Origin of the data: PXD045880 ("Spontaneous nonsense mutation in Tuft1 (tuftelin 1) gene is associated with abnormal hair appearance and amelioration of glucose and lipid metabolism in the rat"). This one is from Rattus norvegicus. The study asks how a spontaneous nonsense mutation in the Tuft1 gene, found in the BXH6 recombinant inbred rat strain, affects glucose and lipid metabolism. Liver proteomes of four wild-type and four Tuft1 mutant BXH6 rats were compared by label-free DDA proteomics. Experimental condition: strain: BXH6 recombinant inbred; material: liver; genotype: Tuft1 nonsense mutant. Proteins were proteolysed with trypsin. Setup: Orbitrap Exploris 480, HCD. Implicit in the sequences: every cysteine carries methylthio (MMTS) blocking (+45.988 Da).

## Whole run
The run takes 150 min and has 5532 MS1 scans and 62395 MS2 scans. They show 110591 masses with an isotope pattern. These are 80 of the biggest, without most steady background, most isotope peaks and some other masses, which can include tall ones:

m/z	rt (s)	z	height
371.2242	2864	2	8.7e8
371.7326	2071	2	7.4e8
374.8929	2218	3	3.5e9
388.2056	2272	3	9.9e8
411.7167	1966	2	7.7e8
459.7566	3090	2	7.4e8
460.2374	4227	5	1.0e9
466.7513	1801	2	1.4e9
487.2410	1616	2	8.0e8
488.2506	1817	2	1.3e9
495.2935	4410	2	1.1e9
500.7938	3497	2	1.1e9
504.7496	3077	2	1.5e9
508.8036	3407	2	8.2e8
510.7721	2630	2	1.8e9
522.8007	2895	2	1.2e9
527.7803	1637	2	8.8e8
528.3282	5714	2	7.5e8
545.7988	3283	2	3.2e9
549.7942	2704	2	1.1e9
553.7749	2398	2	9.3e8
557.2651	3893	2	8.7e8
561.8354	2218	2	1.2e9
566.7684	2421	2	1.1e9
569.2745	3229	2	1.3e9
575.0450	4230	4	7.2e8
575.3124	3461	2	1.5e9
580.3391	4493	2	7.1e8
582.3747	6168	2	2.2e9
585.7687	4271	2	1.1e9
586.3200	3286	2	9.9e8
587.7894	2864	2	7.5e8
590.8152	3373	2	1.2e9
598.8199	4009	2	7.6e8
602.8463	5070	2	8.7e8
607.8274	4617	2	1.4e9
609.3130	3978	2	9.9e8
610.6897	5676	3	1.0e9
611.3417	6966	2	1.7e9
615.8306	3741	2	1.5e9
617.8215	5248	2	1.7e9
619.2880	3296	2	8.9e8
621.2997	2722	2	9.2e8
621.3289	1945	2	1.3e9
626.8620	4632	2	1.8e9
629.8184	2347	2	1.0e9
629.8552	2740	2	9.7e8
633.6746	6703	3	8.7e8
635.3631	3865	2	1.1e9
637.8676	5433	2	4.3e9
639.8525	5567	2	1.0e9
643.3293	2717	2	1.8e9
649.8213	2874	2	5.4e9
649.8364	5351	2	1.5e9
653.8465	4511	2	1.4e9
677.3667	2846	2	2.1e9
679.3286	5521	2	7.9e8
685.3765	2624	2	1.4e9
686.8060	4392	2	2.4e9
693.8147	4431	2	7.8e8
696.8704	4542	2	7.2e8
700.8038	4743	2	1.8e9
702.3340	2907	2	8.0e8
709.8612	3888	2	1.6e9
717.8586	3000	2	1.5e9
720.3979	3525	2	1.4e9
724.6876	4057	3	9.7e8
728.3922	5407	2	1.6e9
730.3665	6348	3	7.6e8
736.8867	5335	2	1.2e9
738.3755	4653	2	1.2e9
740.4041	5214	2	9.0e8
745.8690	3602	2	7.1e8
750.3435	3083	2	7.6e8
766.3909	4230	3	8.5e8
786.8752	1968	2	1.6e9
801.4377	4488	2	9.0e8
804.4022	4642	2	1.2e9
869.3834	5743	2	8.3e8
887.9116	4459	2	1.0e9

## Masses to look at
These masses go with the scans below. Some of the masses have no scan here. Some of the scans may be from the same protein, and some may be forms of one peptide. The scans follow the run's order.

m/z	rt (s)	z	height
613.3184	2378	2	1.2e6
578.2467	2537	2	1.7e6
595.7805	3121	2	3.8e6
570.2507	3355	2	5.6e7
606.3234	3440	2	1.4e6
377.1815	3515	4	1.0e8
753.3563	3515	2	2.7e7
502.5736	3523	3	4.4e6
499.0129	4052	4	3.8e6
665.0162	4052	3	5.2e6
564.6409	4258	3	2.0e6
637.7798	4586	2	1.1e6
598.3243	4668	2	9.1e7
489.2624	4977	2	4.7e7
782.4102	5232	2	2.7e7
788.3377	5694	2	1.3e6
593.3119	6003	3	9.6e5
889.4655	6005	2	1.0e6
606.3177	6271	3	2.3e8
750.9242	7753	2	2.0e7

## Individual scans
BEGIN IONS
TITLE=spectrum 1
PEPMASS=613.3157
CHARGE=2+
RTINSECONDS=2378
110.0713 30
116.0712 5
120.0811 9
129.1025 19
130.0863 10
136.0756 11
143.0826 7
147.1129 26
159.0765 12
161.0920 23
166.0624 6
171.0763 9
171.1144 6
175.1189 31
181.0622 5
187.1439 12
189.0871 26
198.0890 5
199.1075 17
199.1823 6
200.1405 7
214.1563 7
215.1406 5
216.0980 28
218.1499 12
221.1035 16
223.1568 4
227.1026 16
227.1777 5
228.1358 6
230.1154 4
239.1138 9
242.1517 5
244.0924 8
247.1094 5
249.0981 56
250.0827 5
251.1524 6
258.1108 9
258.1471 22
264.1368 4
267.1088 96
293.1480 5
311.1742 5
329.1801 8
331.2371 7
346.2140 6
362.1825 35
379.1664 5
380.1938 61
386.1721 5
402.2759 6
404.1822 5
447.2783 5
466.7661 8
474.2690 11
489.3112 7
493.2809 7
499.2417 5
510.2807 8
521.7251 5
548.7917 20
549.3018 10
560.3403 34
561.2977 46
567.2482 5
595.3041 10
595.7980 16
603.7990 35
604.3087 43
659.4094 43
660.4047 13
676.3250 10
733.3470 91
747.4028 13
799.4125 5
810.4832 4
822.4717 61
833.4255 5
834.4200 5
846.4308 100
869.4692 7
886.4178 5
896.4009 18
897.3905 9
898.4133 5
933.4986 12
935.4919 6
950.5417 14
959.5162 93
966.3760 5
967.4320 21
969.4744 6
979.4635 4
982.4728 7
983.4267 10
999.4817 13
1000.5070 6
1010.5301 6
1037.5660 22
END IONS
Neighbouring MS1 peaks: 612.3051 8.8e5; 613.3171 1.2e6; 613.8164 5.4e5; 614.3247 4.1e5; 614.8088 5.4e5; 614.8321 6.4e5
Plausible peptides:
1) EHLLGDSAIDR	99%
Explained peaks: 175.1189 [y1] | 474.2690 [y4] | 561.2977 [y5] | 676.3250 [y6] | 733.3470 [y7] | 846.4308 [y8] | 959.5162 [y9] | 548.7917 [y10(2+)] | 267.1088 [b2] | 380.1938 [b3] | 493.2809 [b4] | 249.0981 [b2-18] | 362.1825 [b3-18] | 239.1138 [a2] | 604.3087 [p-18(2+)] | 159.0765 [internal-SA] | 171.1144 [internal-LG] | 199.1823 [internal-LL-28] | 223.1568 [internal-HL-28] | 227.1777 [internal-LL] | 251.1524 [internal-HL] | 110.0713 [imm H]

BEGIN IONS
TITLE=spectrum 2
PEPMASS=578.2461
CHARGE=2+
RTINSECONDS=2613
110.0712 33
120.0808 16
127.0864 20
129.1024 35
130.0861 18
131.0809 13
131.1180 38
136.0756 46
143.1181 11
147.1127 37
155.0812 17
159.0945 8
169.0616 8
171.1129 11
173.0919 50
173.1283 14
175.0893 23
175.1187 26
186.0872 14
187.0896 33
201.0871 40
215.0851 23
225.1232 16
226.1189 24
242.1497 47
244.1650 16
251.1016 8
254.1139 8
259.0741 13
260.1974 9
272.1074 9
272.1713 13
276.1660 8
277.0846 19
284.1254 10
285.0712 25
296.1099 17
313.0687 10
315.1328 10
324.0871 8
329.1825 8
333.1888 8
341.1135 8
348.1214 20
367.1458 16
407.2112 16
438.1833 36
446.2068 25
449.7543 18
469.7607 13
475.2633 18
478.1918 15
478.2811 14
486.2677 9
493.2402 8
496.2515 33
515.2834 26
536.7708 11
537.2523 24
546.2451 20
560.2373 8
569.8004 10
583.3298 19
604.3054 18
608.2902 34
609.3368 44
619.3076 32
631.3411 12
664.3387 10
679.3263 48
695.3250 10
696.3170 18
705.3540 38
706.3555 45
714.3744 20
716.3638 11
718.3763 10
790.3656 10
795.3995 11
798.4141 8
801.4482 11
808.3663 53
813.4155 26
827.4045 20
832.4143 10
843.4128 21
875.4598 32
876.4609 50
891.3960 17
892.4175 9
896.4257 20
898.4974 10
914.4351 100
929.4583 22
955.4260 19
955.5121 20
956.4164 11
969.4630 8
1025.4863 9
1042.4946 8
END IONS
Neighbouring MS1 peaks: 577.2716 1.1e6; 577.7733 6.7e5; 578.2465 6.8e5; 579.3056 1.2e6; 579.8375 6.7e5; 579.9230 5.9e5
Plausible peptides:
1) AEM[Oxidation]EAAVAACK	99%
Explained peaks: 147.1127 [y1] | 296.1099 [y2] | 367.1458 [y3] | 438.1833 [y4] | 537.2523 [y5] | 608.2902 [y6] | 679.3263 [y7] | 808.3663 [y8] | 201.0871 [b2] | 348.1214 [b3] | 129.1024 [y1-18] | 130.0861 [y1-17] | 790.3656 [y8-18] | 284.1254 [b3-64] | 173.0919 [a2] | 546.2451 [p-64(2+)]

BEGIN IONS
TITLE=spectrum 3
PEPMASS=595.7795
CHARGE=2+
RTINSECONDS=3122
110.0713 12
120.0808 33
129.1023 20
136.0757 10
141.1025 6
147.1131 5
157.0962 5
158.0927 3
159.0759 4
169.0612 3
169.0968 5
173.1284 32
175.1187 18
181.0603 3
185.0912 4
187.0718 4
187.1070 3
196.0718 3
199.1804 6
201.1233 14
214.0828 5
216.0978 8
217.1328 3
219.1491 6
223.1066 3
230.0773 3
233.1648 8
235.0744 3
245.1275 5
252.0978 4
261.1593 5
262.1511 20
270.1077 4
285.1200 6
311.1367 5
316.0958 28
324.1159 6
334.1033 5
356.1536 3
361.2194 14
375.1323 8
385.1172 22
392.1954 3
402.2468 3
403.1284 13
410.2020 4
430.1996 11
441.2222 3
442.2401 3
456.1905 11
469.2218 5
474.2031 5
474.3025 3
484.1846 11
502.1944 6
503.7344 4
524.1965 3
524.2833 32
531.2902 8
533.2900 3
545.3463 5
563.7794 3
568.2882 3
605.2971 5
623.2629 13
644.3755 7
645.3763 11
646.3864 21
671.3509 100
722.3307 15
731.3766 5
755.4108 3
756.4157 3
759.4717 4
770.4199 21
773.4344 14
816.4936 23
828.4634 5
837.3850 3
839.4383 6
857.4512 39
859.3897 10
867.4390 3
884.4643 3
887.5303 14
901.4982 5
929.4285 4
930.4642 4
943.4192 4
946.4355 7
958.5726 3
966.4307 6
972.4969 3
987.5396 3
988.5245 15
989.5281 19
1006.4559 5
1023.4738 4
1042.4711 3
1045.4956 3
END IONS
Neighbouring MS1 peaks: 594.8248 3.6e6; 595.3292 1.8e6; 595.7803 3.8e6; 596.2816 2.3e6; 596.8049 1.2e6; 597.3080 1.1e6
Plausible peptides:
1) EGM[Oxidation]SVFYVSR	99%
Explained peaks: 175.1187 [y1] | 262.1511 [y2] | 361.2194 [y3] | 524.2833 [y4] | 671.3509 [y5] | 770.4199 [y6] | 857.4512 [y7] | 187.0718 [b2] | 334.1033 [b3] | 158.0927 [y1-17] | 245.1275 [y2-17] | 839.4383 [y7-18] | 169.0612 [b2-18] | 270.1077 [b3-64] | 316.0958 [b3-18] | 403.1284 [b4-18] | 502.1944 [b5-18] | 159.0759 [a2] | 563.7794 [p-64(2+)] | 120.0808 [imm F] | 136.0757 [imm Y]

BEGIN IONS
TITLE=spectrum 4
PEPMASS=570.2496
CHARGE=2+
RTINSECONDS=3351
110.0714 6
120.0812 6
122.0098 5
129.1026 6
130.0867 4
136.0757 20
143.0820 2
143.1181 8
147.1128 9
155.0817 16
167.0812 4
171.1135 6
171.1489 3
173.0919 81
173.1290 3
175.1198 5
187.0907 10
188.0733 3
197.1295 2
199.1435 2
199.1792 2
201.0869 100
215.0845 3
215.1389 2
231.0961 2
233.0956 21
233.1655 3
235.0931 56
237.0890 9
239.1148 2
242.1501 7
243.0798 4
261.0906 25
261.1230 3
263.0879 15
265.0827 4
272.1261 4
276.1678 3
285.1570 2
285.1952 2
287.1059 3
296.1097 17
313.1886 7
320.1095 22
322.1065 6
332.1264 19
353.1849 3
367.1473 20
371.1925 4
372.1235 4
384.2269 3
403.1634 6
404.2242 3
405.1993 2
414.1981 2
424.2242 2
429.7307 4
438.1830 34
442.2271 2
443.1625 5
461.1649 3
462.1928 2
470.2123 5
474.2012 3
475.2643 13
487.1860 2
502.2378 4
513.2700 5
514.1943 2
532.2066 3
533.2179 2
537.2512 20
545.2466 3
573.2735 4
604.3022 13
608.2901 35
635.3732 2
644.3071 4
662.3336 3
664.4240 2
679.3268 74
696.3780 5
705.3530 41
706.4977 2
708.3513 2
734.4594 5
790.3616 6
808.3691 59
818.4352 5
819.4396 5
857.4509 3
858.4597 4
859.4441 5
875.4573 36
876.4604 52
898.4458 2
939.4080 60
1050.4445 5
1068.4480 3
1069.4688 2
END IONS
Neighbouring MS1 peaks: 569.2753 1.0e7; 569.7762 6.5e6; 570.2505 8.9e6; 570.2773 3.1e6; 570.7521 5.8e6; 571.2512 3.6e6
Relative to scan 2, the neutral mass is about 15.99 Da lighter. Shared peaks include that scan's y1, y2, y3, y4, y5, y6, y7 and y8. Shifted by that mass: that scan's b3 to 332.1264.
Plausible peptides:
1) AEMEAAVAACK	99%
Explained peaks: 147.1128 [y1] | 296.1097 [y2] | 367.1473 [y3] | 438.1830 [y4] | 537.2512 [y5] | 608.2901 [y6] | 679.3268 [y7] | 808.3691 [y8] | 939.4080 [y9] | 470.2123 [y9(2+)] | 1068.4480 [y10] | 201.0869 [b2] | 332.1264 [b3] | 461.1649 [b4] | 532.2066 [b5] | 129.1026 [y1-18] | 130.0867 [y1-17] | 790.3616 [y8-18] | 1050.4445 [y10-18] | 443.1625 [b4-18] | 514.1943 [b5-18] | 173.0919 [a2] | 143.0820 [internal-AA] | 143.1181 [internal-AV-28] | 171.1135 [internal-AV] | 233.0956 [internal-EM-28] | 242.1501 [internal-AAV] | 243.0798 [internal-EM-18] | 261.0906 [internal-EM] | 272.1261 [internal-EAA] | 313.1886 [internal-AAVA] | 371.1925 [internal-EAAV] | 403.1634 [internal-MEAA]
Another precursor seems to contribute: CLGLTEAQTR, charge 2, m/z 569.28; its peaks: 175.1198 [y1] | 263.0879 [b2] | 276.1678 [y2] | 320.1095 [b3] | 404.2242 [y3] | 475.2643 [y4] | 604.3022 [y5] | 705.3530 [y6] | 818.4352 [y7] | 875.4573 [y8]

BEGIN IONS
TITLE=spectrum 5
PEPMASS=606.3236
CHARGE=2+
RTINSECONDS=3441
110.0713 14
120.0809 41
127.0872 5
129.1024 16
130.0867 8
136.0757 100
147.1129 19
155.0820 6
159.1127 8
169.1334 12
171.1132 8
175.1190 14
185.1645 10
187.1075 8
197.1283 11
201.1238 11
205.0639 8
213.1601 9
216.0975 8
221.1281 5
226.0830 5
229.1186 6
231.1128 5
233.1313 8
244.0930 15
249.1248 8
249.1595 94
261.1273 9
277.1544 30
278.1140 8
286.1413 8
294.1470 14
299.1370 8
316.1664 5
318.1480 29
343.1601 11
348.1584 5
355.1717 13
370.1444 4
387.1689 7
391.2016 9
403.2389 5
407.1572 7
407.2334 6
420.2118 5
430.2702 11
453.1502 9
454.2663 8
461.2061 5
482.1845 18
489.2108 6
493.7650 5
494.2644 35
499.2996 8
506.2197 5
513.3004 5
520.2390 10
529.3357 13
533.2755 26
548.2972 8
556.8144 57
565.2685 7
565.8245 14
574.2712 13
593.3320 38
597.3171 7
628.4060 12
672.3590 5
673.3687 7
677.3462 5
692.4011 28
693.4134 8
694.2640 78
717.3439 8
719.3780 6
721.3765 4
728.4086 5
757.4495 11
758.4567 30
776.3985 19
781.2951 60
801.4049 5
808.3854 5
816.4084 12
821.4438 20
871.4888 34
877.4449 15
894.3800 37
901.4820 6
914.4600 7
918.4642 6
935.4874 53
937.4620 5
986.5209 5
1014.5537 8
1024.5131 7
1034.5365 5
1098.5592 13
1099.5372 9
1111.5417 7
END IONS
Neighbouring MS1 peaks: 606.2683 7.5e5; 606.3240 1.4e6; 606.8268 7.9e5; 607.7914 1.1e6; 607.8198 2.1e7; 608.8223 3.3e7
Plausible peptides:
1) LYNEVVSLM[Oxidation]K	99%
Explained peaks: 147.1129 [y1] | 294.1470 [y2] | 407.2334 [y3] | 494.2644 [y4] | 593.3320 [y5] | 692.4011 [y6] | 821.4438 [y7] | 935.4874 [y8] | 1098.5592 [y9] | 277.1544 [b2] | 391.2016 [b3] | 520.2390 [b4] | 129.1024 [y1-18] | 130.0867 [y1-17] | 529.3357 [y5-64] | 628.4060 [y6-64] | 757.4495 [y7-64] | 871.4888 [y8-64] | 918.4642 [y8-17] | 249.1595 [a2] | 597.3171 [p-18(2+)] | 343.1601 [internal-NEV] | 348.1584 [internal-SLM[Oxidation]] | 407.1572 [internal-YNE] | 136.0757 [imm Y]
Another precursor seems to contribute: LGM[Oxidation]LSPDGTCR, charge 2, m/z 606.27; its peaks: 171.1132 [b2] | 175.1190 [y1] | 318.1480 [b3] | 482.1845 [y4] | 694.2640 [y6] | 781.2951 [y7] | 894.3800 [y8]

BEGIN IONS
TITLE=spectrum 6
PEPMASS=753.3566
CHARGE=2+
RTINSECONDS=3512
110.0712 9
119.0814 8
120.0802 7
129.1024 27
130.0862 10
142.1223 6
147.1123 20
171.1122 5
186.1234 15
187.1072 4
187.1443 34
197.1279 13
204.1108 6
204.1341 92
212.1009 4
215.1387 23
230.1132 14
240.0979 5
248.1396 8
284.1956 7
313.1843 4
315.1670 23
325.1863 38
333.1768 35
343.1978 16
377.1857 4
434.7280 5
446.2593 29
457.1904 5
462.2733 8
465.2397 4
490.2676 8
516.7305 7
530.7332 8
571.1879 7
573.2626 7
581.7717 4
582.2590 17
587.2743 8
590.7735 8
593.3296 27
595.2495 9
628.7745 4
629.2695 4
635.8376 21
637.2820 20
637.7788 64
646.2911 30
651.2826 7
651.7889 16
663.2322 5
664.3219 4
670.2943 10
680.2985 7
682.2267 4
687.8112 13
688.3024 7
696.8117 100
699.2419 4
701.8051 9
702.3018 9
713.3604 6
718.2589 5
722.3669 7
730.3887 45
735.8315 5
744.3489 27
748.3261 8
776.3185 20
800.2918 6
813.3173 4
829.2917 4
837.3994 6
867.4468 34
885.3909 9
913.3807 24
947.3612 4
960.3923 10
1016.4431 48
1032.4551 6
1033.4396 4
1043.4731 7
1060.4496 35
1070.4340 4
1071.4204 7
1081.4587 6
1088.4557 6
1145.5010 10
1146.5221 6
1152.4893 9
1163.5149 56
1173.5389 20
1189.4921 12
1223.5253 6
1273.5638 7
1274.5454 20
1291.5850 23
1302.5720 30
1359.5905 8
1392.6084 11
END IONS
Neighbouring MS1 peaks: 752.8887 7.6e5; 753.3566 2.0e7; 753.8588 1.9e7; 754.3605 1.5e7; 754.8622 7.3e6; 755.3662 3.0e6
Plausible peptides:
1) ITQFCHHFLEGK	99%
Explained peaks: 147.1123 [y1] | 204.1341 [y2] | 333.1768 [y3] | 446.2593 [y4] | 593.3296 [y5] | 730.3887 [y6] | 867.4468 [y7] | 1016.4431 [y8] | 1163.5149 [y9] | 582.2590 [y9(2+)] | 1291.5850 [y10] | 646.2911 [y10(2+)] | 1392.6084 [y11] | 696.8117 [y11(2+)] | 215.1387 [b2] | 343.1978 [b3] | 490.2676 [b4] | 776.3185 [b6] | 913.3807 [b7] | 457.1904 [b7(2+)] | 1060.4496 [b8] | 530.7332 [b8(2+)] | 1173.5389 [b9] | 587.2743 [b9(2+)] | 1302.5720 [b10] | 651.7889 [b10(2+)] | 1359.5905 [b11] | 680.2985 [b11(2+)] | 129.1024 [y1-18] | 130.0862 [y1-17] | 186.1234 [y2-18] | 187.1072 [y2-17] | 315.1670 [y3-18] | 713.3604 [y6-17] | 1145.5010 [y9-18] | 573.2626 [y9-18(2+)] | 1273.5638 [y10-18] | 1274.5454 [y10-17] | 637.2820 [y10-18(2+)] | 637.7788 [y10-17(2+)] | 687.8112 [y11-18(2+)] | 688.3024 [y11-17(2+)] | 197.1279 [b2-18] | 325.1863 [b3-18] | 187.1443 [a2] | 462.2733 [a4] | 748.3261 [a6] | 885.3909 [a7] | 1032.4551 [a8] | 744.3489 [p-18(2+)] | 212.1009 [internal-TQ-18] | 230.1132 [internal-TQ] | 571.1879 [internal-FCHH] | 110.0712 [imm H] | 120.0802 [imm F]

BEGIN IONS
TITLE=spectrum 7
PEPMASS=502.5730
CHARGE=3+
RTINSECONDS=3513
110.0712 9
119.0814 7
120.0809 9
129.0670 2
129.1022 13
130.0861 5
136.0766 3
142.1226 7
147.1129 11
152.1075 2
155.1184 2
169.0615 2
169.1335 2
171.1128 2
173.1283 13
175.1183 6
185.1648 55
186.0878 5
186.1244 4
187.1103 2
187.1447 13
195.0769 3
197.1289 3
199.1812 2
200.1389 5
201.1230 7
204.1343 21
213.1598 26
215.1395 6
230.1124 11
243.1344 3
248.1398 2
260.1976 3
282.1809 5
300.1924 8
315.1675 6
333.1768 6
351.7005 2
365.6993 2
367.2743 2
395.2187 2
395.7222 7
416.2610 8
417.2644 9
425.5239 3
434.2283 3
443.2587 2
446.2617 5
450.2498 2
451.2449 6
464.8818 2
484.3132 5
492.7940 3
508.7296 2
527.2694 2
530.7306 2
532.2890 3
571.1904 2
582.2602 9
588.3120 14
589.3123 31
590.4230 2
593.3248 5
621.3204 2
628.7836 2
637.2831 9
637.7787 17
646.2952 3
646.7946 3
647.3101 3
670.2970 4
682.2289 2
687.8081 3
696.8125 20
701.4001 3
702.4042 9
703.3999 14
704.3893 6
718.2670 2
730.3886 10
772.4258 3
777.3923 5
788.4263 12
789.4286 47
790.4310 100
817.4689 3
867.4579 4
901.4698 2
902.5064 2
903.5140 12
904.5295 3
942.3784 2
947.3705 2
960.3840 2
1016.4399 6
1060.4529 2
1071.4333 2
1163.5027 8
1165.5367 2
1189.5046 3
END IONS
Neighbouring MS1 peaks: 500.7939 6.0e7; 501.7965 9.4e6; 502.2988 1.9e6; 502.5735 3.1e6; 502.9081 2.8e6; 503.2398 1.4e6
The same neutral mass as scan 6, in a different charge state and at about the same time. The peaks in common include that scan's y5, y6, y7, y8, y9, y9(2+), y10(2+) and y11(2+).
Plausible peptides:
1) ITQFCHHFLEGK	99%
Explained peaks: 147.1129 [y1] | 204.1343 [y2] | 333.1768 [y3] | 446.2617 [y4] | 593.3248 [y5] | 730.3886 [y6] | 365.6993 [y6(2+)] | 867.4579 [y7] | 434.2283 [y7(2+)] | 1016.4399 [y8] | 508.7296 [y8(2+)] | 1163.5027 [y9] | 582.2602 [y9(2+)] | 646.2952 [y10(2+)] | 696.8125 [y11(2+)] | 464.8818 [y11(3+)] | 215.1395 [b2] | 1060.4529 [b8] | 530.7306 [b8(2+)] | 129.1022 [y1-18] | 130.0861 [y1-17] | 186.1244 [y2-18] | 187.1103 [y2-17] | 315.1675 [y3-18] | 637.2831 [y10-18(2+)] | 637.7787 [y10-17(2+)] | 687.8081 [y11-18(2+)] | 197.1289 [b2-18] | 187.1447 [a2] | 571.1904 [internal-FCHH] | 110.0712 [imm H] | 120.0809 [imm F] | 646.7946 [y10(2+) 13C]

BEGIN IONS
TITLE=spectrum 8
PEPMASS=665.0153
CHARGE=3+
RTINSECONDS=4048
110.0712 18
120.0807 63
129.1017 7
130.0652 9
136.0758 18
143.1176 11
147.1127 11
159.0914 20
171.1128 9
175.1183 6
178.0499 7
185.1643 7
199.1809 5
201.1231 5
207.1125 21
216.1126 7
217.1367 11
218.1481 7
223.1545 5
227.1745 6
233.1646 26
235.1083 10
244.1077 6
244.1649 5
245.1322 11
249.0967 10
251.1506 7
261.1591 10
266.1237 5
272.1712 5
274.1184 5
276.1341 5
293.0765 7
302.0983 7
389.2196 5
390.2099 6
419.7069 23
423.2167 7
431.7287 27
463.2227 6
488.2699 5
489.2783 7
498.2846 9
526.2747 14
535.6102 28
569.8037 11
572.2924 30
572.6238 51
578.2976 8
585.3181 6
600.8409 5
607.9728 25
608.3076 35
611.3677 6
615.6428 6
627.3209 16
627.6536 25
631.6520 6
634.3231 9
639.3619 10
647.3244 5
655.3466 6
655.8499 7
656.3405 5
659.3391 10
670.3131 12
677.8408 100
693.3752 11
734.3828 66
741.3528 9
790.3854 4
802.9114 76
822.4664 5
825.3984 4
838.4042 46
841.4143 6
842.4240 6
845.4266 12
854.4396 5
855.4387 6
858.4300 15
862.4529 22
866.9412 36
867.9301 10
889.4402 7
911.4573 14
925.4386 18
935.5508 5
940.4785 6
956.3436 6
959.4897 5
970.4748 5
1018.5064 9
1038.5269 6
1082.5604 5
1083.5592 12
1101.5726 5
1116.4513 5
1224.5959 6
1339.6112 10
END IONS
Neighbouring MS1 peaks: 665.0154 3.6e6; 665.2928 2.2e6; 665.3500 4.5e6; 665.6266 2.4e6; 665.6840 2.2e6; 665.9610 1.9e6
Plausible peptides:
1) LFQHISEYLPSYSRPR	99%
Explained peaks: 175.1183 [y1] | 272.1712 [y2] | 862.4529 [y7] | 431.7287 [y7(2+)] | 488.2699 [y8(2+)] | 569.8037 [y9(2+)] | 634.3231 [y10(2+)] | 677.8408 [y11(2+)] | 734.3828 [y12(2+)] | 802.9114 [y13(2+)] | 535.6102 [y13(3+)] | 866.9412 [y14(2+)] | 578.2976 [y14(3+)] | 940.4785 [y15(2+)] | 627.3209 [y15(3+)] | 261.1591 [b2] | 389.2196 [b3] | 526.2747 [b4] | 639.3619 [b5] | 855.4387 [b7] | 1018.5064 [b8] | 498.2846 [y4-17] | 845.4266 [y7-17] | 423.2167 [y7-17(2+)] | 858.4300 [y14-17(2+)] | 838.4042 [b7-17] | 419.7069 [b7-17(2+)] | 233.1646 [a2] | 611.3677 [a5] | 659.3391 [p-17(3+)] | 201.1231 [internal-IS] | 223.1545 [internal-HI-28] | 251.1506 [internal-HI] | 266.1237 [internal-QH] | 276.1341 [internal-FQ] | 110.0712 [imm H] | 120.0807 [imm F] | 136.0758 [imm Y] | 627.6536 [y15(3+) 13C]

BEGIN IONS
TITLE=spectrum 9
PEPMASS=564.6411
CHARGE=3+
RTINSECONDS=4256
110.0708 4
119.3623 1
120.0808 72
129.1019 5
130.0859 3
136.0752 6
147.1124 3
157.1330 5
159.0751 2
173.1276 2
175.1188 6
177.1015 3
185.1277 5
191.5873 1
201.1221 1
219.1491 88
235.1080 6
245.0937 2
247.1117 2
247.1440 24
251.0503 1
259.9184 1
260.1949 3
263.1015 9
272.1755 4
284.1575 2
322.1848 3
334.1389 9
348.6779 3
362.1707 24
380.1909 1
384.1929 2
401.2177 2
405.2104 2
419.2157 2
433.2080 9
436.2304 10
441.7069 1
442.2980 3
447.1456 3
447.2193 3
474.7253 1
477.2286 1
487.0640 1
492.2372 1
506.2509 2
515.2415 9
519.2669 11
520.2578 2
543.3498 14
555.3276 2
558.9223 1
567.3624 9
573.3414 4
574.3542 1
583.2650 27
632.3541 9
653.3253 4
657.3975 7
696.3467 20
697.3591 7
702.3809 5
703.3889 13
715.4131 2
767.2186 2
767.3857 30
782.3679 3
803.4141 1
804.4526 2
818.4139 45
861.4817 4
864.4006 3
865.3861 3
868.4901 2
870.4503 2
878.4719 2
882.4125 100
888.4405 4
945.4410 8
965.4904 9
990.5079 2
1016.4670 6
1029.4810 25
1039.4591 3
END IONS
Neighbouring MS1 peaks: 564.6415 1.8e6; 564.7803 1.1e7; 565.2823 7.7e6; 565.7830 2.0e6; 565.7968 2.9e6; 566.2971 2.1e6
Plausible peptides:
1) KVTLMEEGFNPSVIK	99%
Explained peaks: 147.1124 [y1] | 260.1949 [y2] | 543.3498 [y5] | 272.1755 [y5(2+)] | 657.3975 [y6] | 804.4526 [y7] | 861.4817 [y8] | 990.5079 [y9] | 442.2980 [b4] | 573.3414 [b5] | 702.3809 [b6] | 888.4405 [b8] | 129.1019 [y1-18] | 130.0859 [y1-17] | 555.3276 [b5-18] | 870.4503 [b8-18] | 120.0808 [imm F]

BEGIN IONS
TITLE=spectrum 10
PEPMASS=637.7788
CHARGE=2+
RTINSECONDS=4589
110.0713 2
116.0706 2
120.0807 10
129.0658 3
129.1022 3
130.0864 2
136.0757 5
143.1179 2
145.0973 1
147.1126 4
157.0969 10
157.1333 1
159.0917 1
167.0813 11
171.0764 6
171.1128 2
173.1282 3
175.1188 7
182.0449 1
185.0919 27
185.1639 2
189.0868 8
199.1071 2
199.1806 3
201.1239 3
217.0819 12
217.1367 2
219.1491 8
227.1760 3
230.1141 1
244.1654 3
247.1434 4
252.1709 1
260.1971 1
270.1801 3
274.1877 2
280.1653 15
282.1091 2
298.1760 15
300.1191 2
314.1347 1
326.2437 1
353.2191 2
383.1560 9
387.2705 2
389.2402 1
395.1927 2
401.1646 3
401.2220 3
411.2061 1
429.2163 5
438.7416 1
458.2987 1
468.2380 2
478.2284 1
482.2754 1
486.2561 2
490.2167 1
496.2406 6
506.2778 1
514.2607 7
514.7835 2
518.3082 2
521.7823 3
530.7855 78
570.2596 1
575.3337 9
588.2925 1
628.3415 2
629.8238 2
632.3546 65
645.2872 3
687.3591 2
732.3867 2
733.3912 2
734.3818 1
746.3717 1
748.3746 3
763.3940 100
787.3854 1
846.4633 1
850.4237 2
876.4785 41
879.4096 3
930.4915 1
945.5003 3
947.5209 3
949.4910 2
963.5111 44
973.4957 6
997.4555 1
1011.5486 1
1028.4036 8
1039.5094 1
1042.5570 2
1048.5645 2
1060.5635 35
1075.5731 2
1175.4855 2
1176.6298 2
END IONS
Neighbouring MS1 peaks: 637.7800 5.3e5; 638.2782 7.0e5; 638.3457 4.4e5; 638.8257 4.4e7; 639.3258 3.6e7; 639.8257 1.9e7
Plausible peptides:
1) VFCMTEEELK	90%
Explained peaks: 147.1126 [y1] | 260.1971 [y2] | 389.2402 [y3] | 748.3746 [y6] | 879.4096 [y7] | 1028.4036 [y8] | 1175.4855 [y9] | 247.1434 [b2] | 129.1022 [y1-18] | 130.0864 [y1-17] | 219.1491 [a2] | 120.0807 [imm F]

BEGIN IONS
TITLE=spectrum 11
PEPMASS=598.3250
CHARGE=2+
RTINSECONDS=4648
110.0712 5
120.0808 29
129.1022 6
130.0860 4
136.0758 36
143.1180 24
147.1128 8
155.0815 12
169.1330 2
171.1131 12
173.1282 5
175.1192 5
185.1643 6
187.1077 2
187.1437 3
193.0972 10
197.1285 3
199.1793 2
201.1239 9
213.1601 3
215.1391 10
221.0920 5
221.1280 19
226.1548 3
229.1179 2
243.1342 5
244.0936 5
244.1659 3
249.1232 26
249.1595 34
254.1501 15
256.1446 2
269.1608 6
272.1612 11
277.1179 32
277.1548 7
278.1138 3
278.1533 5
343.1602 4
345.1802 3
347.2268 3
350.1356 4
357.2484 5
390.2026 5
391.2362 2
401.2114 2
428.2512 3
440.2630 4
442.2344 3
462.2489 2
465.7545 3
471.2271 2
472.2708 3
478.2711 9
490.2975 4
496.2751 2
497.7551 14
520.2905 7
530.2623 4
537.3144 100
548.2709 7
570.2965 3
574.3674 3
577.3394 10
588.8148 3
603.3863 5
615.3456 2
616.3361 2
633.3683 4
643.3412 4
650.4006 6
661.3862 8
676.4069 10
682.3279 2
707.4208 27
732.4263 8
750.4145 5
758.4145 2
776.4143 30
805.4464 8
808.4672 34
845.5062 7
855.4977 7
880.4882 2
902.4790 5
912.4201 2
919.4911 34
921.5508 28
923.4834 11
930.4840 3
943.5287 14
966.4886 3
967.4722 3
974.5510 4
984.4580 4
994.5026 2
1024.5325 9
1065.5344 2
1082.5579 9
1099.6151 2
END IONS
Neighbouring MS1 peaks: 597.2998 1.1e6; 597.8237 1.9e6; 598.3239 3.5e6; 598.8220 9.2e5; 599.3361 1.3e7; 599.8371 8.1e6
Relative to scan 5, the neutral mass is about 16.00 Da lighter. Shared peaks include scan 5's b2 and y1. Shifted by that mass: scan 5's y2 to 278.1533, y3 to 391.2362, y4 to 478.2711, y5 to 577.3394, y6 to 676.4069.
Plausible peptides:
1) LYNEVVSLMK	99%
Explained peaks: 147.1128 [y1] | 278.1533 [y2] | 391.2362 [y3] | 478.2711 [y4] | 577.3394 [y5] | 676.4069 [y6] | 805.4464 [y7] | 919.4911 [y8] | 1082.5579 [y9] | 277.1548 [b2] | 129.1022 [y1-18] | 130.0860 [y1-17] | 1065.5344 [y9-17] | 249.1595 [a2] | 343.1602 [internal-NEV] | 136.0758 [imm Y]

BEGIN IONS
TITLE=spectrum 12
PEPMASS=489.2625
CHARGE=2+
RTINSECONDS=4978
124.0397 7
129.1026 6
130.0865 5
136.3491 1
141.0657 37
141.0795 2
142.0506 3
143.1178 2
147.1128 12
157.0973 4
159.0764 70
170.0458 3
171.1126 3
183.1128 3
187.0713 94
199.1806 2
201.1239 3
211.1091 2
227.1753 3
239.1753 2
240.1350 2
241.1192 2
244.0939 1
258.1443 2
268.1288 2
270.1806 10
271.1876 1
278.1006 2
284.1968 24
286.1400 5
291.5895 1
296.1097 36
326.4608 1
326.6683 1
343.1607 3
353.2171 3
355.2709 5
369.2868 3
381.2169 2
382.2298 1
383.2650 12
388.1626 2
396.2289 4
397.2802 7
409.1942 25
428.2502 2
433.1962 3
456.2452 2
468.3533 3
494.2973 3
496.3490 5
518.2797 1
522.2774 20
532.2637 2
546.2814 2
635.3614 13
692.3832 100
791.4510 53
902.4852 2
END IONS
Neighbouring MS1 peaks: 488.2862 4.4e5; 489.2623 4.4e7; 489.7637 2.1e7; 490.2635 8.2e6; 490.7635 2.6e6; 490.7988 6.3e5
Plausible peptides:
1) GEVGLLICK	99%
Explained peaks: 147.1128 [y1] | 296.1097 [y2] | 409.1942 [y3] | 522.2774 [y4] | 635.3614 [y5] | 692.3832 [y6] | 791.4510 [y7] | 396.2289 [y7(2+)] | 187.0713 [b2] | 286.1400 [b3] | 343.1607 [b4] | 456.2452 [b5] | 129.1026 [y1-18] | 130.0865 [y1-17] | 278.1006 [y2-18] | 902.4852 [y8-18] | 268.1288 [b3-18] | 159.0764 [a2] | 258.1443 [a3] | 428.2502 [a5] | 143.1178 [internal-GL-28] | 157.0973 [internal-VG] | 171.1126 [internal-GL] | 199.1806 [internal-LL-28] | 227.1753 [internal-LL] | 270.1806 [internal-VGL] | 284.1968 [internal-GLL] | 383.2650 [internal-VGLL] | 397.2802 [internal-GLLI]

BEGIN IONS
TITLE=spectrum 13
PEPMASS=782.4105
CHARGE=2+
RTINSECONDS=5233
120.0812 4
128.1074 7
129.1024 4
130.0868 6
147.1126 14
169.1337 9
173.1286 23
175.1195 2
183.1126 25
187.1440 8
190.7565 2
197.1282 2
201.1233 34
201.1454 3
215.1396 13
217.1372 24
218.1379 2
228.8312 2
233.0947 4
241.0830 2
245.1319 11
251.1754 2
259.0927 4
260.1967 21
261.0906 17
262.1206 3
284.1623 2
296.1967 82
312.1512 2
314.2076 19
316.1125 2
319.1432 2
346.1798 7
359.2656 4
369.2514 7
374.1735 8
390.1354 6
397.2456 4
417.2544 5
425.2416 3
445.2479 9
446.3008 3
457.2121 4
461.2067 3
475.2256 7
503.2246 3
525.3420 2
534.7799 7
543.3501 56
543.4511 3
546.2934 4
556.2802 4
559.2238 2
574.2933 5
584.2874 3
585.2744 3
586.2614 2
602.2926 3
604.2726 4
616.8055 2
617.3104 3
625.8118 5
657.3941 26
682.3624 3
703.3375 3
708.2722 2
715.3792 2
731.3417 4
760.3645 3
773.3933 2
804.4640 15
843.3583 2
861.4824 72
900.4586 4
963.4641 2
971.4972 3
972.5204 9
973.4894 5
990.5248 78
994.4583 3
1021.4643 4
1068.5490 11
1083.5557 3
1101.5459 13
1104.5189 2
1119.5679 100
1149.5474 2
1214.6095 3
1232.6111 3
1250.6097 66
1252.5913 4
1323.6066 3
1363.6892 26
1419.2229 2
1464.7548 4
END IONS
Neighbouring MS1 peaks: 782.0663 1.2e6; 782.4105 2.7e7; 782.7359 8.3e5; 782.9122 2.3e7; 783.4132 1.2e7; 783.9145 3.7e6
Relative to scan 9, this peptide measures about 128.10 Da lighter. Shared peaks include scan 9's y1, y2, y5, y6, y7, y8 and y9. Moved by the same mass: that scan's b4 to 314.2076 (b3 here), b5 to 445.2479 (b4 here), b6 to 574.2933 (b5 here).
Plausible peptides:
1) VTLMEEGFNPSVIK	99%
Explained peaks: 147.1126 [y1] | 260.1967 [y2] | 359.2656 [y3] | 446.3008 [y4] | 543.3501 [y5] | 657.3941 [y6] | 804.4640 [y7] | 861.4824 [y8] | 990.5248 [y9] | 1119.5679 [y10] | 1250.6097 [y11] | 625.8118 [y11(2+)] | 1363.6892 [y12] | 1464.7548 [y13] | 201.1233 [b2] | 314.2076 [b3] | 445.2479 [b4] | 574.2933 [b5] | 703.3375 [b6] | 760.3645 [b7] | 1021.4643 [b9] | 129.1024 [y1-18] | 130.0868 [y1-17] | 525.3420 [y5-18] | 972.5204 [y9-18] | 973.4894 [y9-17] | 1101.5459 [y10-18] | 1232.6111 [y11-18] | 616.8055 [y11-18(2+)] | 183.1126 [b2-18] | 296.1967 [b3-18] | 556.2802 [b5-18] | 173.1286 [a2] | 417.2544 [a4] | 546.2934 [a5] | 773.3933 [p-18(2+)] | 187.1440 [internal-TL-28] | 197.1282 [internal-TL-18] | 215.1396 [internal-TL] | 217.1372 [internal-LM-28] | 233.0947 [internal-ME-28] | 241.0830 [internal-EE-18] | 245.1319 [internal-LM] | 259.0927 [internal-EE] | 261.0906 [internal-ME] | 262.1206 [internal-FN] | 284.1623 [internal-PSV] | 316.1125 [internal-EEG] | 319.1432 [internal-GFN] | 346.1798 [internal-TLM] | 374.1735 [internal-LME] | 390.1354 [internal-MEE] | 397.2456 [internal-PSVI] | 475.2256 [internal-TLME] | 120.0812 [imm F] | 218.1379 [internal-LM-28 13C] | 617.3104 [y11-18(2+) 13C]

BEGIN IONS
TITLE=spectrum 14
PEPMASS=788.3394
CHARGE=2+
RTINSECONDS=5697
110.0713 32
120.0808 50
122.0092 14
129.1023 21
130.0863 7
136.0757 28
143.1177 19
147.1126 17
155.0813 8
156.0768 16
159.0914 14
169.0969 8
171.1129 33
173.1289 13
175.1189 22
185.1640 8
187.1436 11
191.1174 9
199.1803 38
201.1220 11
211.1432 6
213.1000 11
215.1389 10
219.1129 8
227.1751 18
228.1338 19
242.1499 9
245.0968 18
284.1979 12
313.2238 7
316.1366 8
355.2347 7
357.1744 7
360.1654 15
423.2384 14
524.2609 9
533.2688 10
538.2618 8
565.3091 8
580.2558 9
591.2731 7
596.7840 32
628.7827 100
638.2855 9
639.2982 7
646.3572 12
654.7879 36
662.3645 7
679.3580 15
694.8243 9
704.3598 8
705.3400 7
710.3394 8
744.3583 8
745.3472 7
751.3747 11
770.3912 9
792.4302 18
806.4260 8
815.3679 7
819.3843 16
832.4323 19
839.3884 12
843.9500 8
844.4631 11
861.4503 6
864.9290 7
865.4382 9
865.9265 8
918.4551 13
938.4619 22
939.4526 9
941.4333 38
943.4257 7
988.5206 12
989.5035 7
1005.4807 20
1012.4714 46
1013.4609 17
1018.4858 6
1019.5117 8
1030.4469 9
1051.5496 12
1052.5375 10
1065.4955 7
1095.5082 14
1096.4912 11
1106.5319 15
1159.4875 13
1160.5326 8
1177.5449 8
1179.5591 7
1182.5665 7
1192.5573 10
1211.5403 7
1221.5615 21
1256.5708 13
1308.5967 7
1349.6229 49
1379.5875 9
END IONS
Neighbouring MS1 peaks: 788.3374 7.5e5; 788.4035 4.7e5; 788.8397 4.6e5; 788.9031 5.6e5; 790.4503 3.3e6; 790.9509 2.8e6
Plausible peptides:
1) LGCPM[Oxidation]ACLNYNIR	99%
Explained peaks: 175.1189 [y1] | 565.3091 [y4] | 679.3580 [y5] | 792.4302 [y6] | 941.4333 [y7] | 1012.4714 [y8] | 580.2558 [y9(2+)] | 628.7827 [y10(2+)] | 171.1129 [b2] | 1095.5082 [y9-64] | 1192.5573 [y10-64] | 596.7840 [y10-64(2+)] | 143.1177 [a2] | 136.0757 [imm Y]

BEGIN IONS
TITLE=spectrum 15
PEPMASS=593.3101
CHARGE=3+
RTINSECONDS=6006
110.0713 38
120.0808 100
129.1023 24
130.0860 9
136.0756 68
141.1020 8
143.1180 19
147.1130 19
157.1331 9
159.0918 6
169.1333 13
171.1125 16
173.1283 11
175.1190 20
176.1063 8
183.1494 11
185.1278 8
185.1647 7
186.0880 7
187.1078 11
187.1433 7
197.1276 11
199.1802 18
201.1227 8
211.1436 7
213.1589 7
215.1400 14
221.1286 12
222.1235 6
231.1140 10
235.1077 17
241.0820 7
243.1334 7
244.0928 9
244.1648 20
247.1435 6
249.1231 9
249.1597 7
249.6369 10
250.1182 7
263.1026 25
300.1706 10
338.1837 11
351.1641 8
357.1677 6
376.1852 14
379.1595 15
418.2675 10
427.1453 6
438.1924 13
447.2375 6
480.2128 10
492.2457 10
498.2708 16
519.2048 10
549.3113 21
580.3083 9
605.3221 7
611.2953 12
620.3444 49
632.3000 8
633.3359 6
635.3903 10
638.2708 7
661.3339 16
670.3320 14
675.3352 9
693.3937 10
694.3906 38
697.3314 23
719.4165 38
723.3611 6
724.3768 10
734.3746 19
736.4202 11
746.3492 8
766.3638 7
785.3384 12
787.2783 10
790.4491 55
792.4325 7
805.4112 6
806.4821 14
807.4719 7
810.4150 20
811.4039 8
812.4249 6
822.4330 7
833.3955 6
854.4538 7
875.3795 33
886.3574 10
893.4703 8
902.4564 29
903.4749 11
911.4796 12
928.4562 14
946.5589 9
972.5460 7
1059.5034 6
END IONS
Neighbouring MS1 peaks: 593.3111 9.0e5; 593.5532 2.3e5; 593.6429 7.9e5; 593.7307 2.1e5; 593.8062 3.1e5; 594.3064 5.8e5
Plausible peptides:
1) LEEM[Oxidation]INELAVAMTAVK	99%
Explained peaks: 147.1130 [y1] | 418.2675 [y4] | 549.3113 [y5] | 620.3444 [y6] | 719.4165 [y7] | 790.4491 [y8] | 243.1334 [b2] | 519.2048 [b4] | 632.3000 [b5] | 746.3492 [b6] | 875.3795 [b7] | 1059.5034 [b9] | 129.1023 [y1-18] | 130.0860 [y1-17] | 201.1227 [y4-17(2+)] | 215.1400 [a2]

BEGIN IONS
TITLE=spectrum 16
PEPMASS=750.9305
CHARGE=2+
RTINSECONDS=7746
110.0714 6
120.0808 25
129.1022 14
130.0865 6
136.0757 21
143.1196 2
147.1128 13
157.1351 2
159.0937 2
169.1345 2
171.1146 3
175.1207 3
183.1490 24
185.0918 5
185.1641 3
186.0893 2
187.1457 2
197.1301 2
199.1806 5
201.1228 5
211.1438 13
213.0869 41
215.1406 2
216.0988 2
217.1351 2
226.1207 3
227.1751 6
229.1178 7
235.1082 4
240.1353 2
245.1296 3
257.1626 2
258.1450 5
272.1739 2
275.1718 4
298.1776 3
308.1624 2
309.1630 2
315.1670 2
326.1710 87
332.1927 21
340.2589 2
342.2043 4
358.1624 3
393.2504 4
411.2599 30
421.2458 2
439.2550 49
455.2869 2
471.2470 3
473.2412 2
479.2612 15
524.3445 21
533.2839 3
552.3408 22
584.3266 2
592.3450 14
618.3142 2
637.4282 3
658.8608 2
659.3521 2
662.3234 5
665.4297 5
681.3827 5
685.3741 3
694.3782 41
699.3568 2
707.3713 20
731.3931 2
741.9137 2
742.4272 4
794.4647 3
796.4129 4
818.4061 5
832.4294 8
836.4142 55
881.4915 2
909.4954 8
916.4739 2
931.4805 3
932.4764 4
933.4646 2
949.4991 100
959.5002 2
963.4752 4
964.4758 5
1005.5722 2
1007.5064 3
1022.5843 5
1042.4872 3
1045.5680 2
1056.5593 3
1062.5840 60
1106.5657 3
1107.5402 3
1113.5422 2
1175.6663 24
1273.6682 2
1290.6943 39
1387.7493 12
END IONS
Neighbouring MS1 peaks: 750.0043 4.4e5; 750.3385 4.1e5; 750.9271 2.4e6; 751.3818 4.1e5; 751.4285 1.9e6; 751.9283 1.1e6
Plausible peptides:
1) LPDLLLEDLFGQK	90%
Explained peaks: 147.1128 [y1] | 275.1718 [y2] | 332.1927 [y3] | 479.2612 [y4] | 592.3450 [y5] | 707.3713 [y6] | 836.4142 [y7] | 949.4991 [y8] | 1062.5840 [y9] | 1175.6663 [y10] | 1290.6943 [y11] | 1387.7493 [y12] | 694.3782 [y12(2+)] | 211.1438 [b2] | 326.1710 [b3] | 439.2550 [b4] | 552.3408 [b5] | 665.4297 [b6] | 794.4647 [b7] | 909.4954 [b8] | 1022.5843 [b9] | 129.1022 [y1-18] | 130.0865 [y1-17] | 257.1626 [y2-18] | 258.1450 [y2-17] | 315.1670 [y3-17] | 818.4061 [y7-18] | 931.4805 [y8-18] | 932.4764 [y8-17] | 1273.6682 [y11-17] | 685.3741 [y12-18(2+)] | 308.1624 [b3-18] | 421.2458 [b4-18] | 183.1490 [a2] | 298.1776 [a3] | 411.2599 [a4] | 524.3445 [a5] | 637.4282 [a6] | 741.9137 [p-18(2+)] | 185.0918 [internal-PD-28] | 186.0893 [internal-GQ] | 199.1806 [internal-LL-28] | 201.1228 [internal-DL-28] | 213.0869 [internal-PD] | 227.1751 [internal-LL] | 229.1178 [internal-DL] | 340.2589 [internal-LLL] | 342.2043 [internal-DLL] | 358.1624 [internal-LED] | 455.2869 [internal-DLLL] | 471.2470 [internal-LLED] | 681.3827 [internal-PDLLLE] | 120.0808 [imm F]

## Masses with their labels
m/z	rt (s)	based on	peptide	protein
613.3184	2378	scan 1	EHLLGDSAIDR	Setd3
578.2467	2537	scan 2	AEM[Oxidation]EAAVAACK	Aldh6a1
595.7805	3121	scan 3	EGM[Oxidation]SVFYVSR	a variant or close relative of Slc27a2
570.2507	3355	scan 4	AEMEAAVAACK	Aldh6a1
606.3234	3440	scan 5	LYNEVVSLM[Oxidation]K	Lipa
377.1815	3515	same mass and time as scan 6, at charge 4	ITQFCHHFLEGK	P4hb
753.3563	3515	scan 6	ITQFCHHFLEGK	P4hb
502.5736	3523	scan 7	ITQFCHHFLEGK	P4hb
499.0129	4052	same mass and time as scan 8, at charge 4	LFQHISEYLPSYSRPR	Slc27a2
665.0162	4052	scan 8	LFQHISEYLPSYSRPR	Slc27a2
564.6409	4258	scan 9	KVTLMEEGFNPSVIK	Slc27a2
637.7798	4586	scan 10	VFCMTEEELK	Setd3
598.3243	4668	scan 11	LYNEVVSLMK	Lipa
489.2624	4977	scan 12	GEVGLLICK	Slc27a2
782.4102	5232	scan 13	VTLMEEGFNPSVIK	Slc27a2
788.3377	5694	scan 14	LGCPM[Oxidation]ACLNYNIR	Slc27a2
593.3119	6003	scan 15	LEEM[Oxidation]INELAVAMTAVK	Tmed2
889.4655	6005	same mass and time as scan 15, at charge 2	LEEM[Oxidation]INELAVAMTAVK	Tmed2
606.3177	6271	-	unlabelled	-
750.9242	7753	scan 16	LPDLLLEDLFGQK	Lipa

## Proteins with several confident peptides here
- Scans 1 and 10: 2 peptides of Actin-histidine N-methyltransferase (Setd3, G3V6U9). These scans cover residues 387-407 of its 596 residues.
- Scans 3, 8, 9, 12, 13 and 14: 6 peptides of Long-chain fatty acid transport protein 2 (Slc27a2, P97524) or of its close relatives.
- Scans 5, 11 and 16: 2 peptides of Lysosomal acid lipase/cholesteryl ester hydrolase (Lipa, Q64194). These scans cover residues 217-229 and 385-394 of its 397 residues.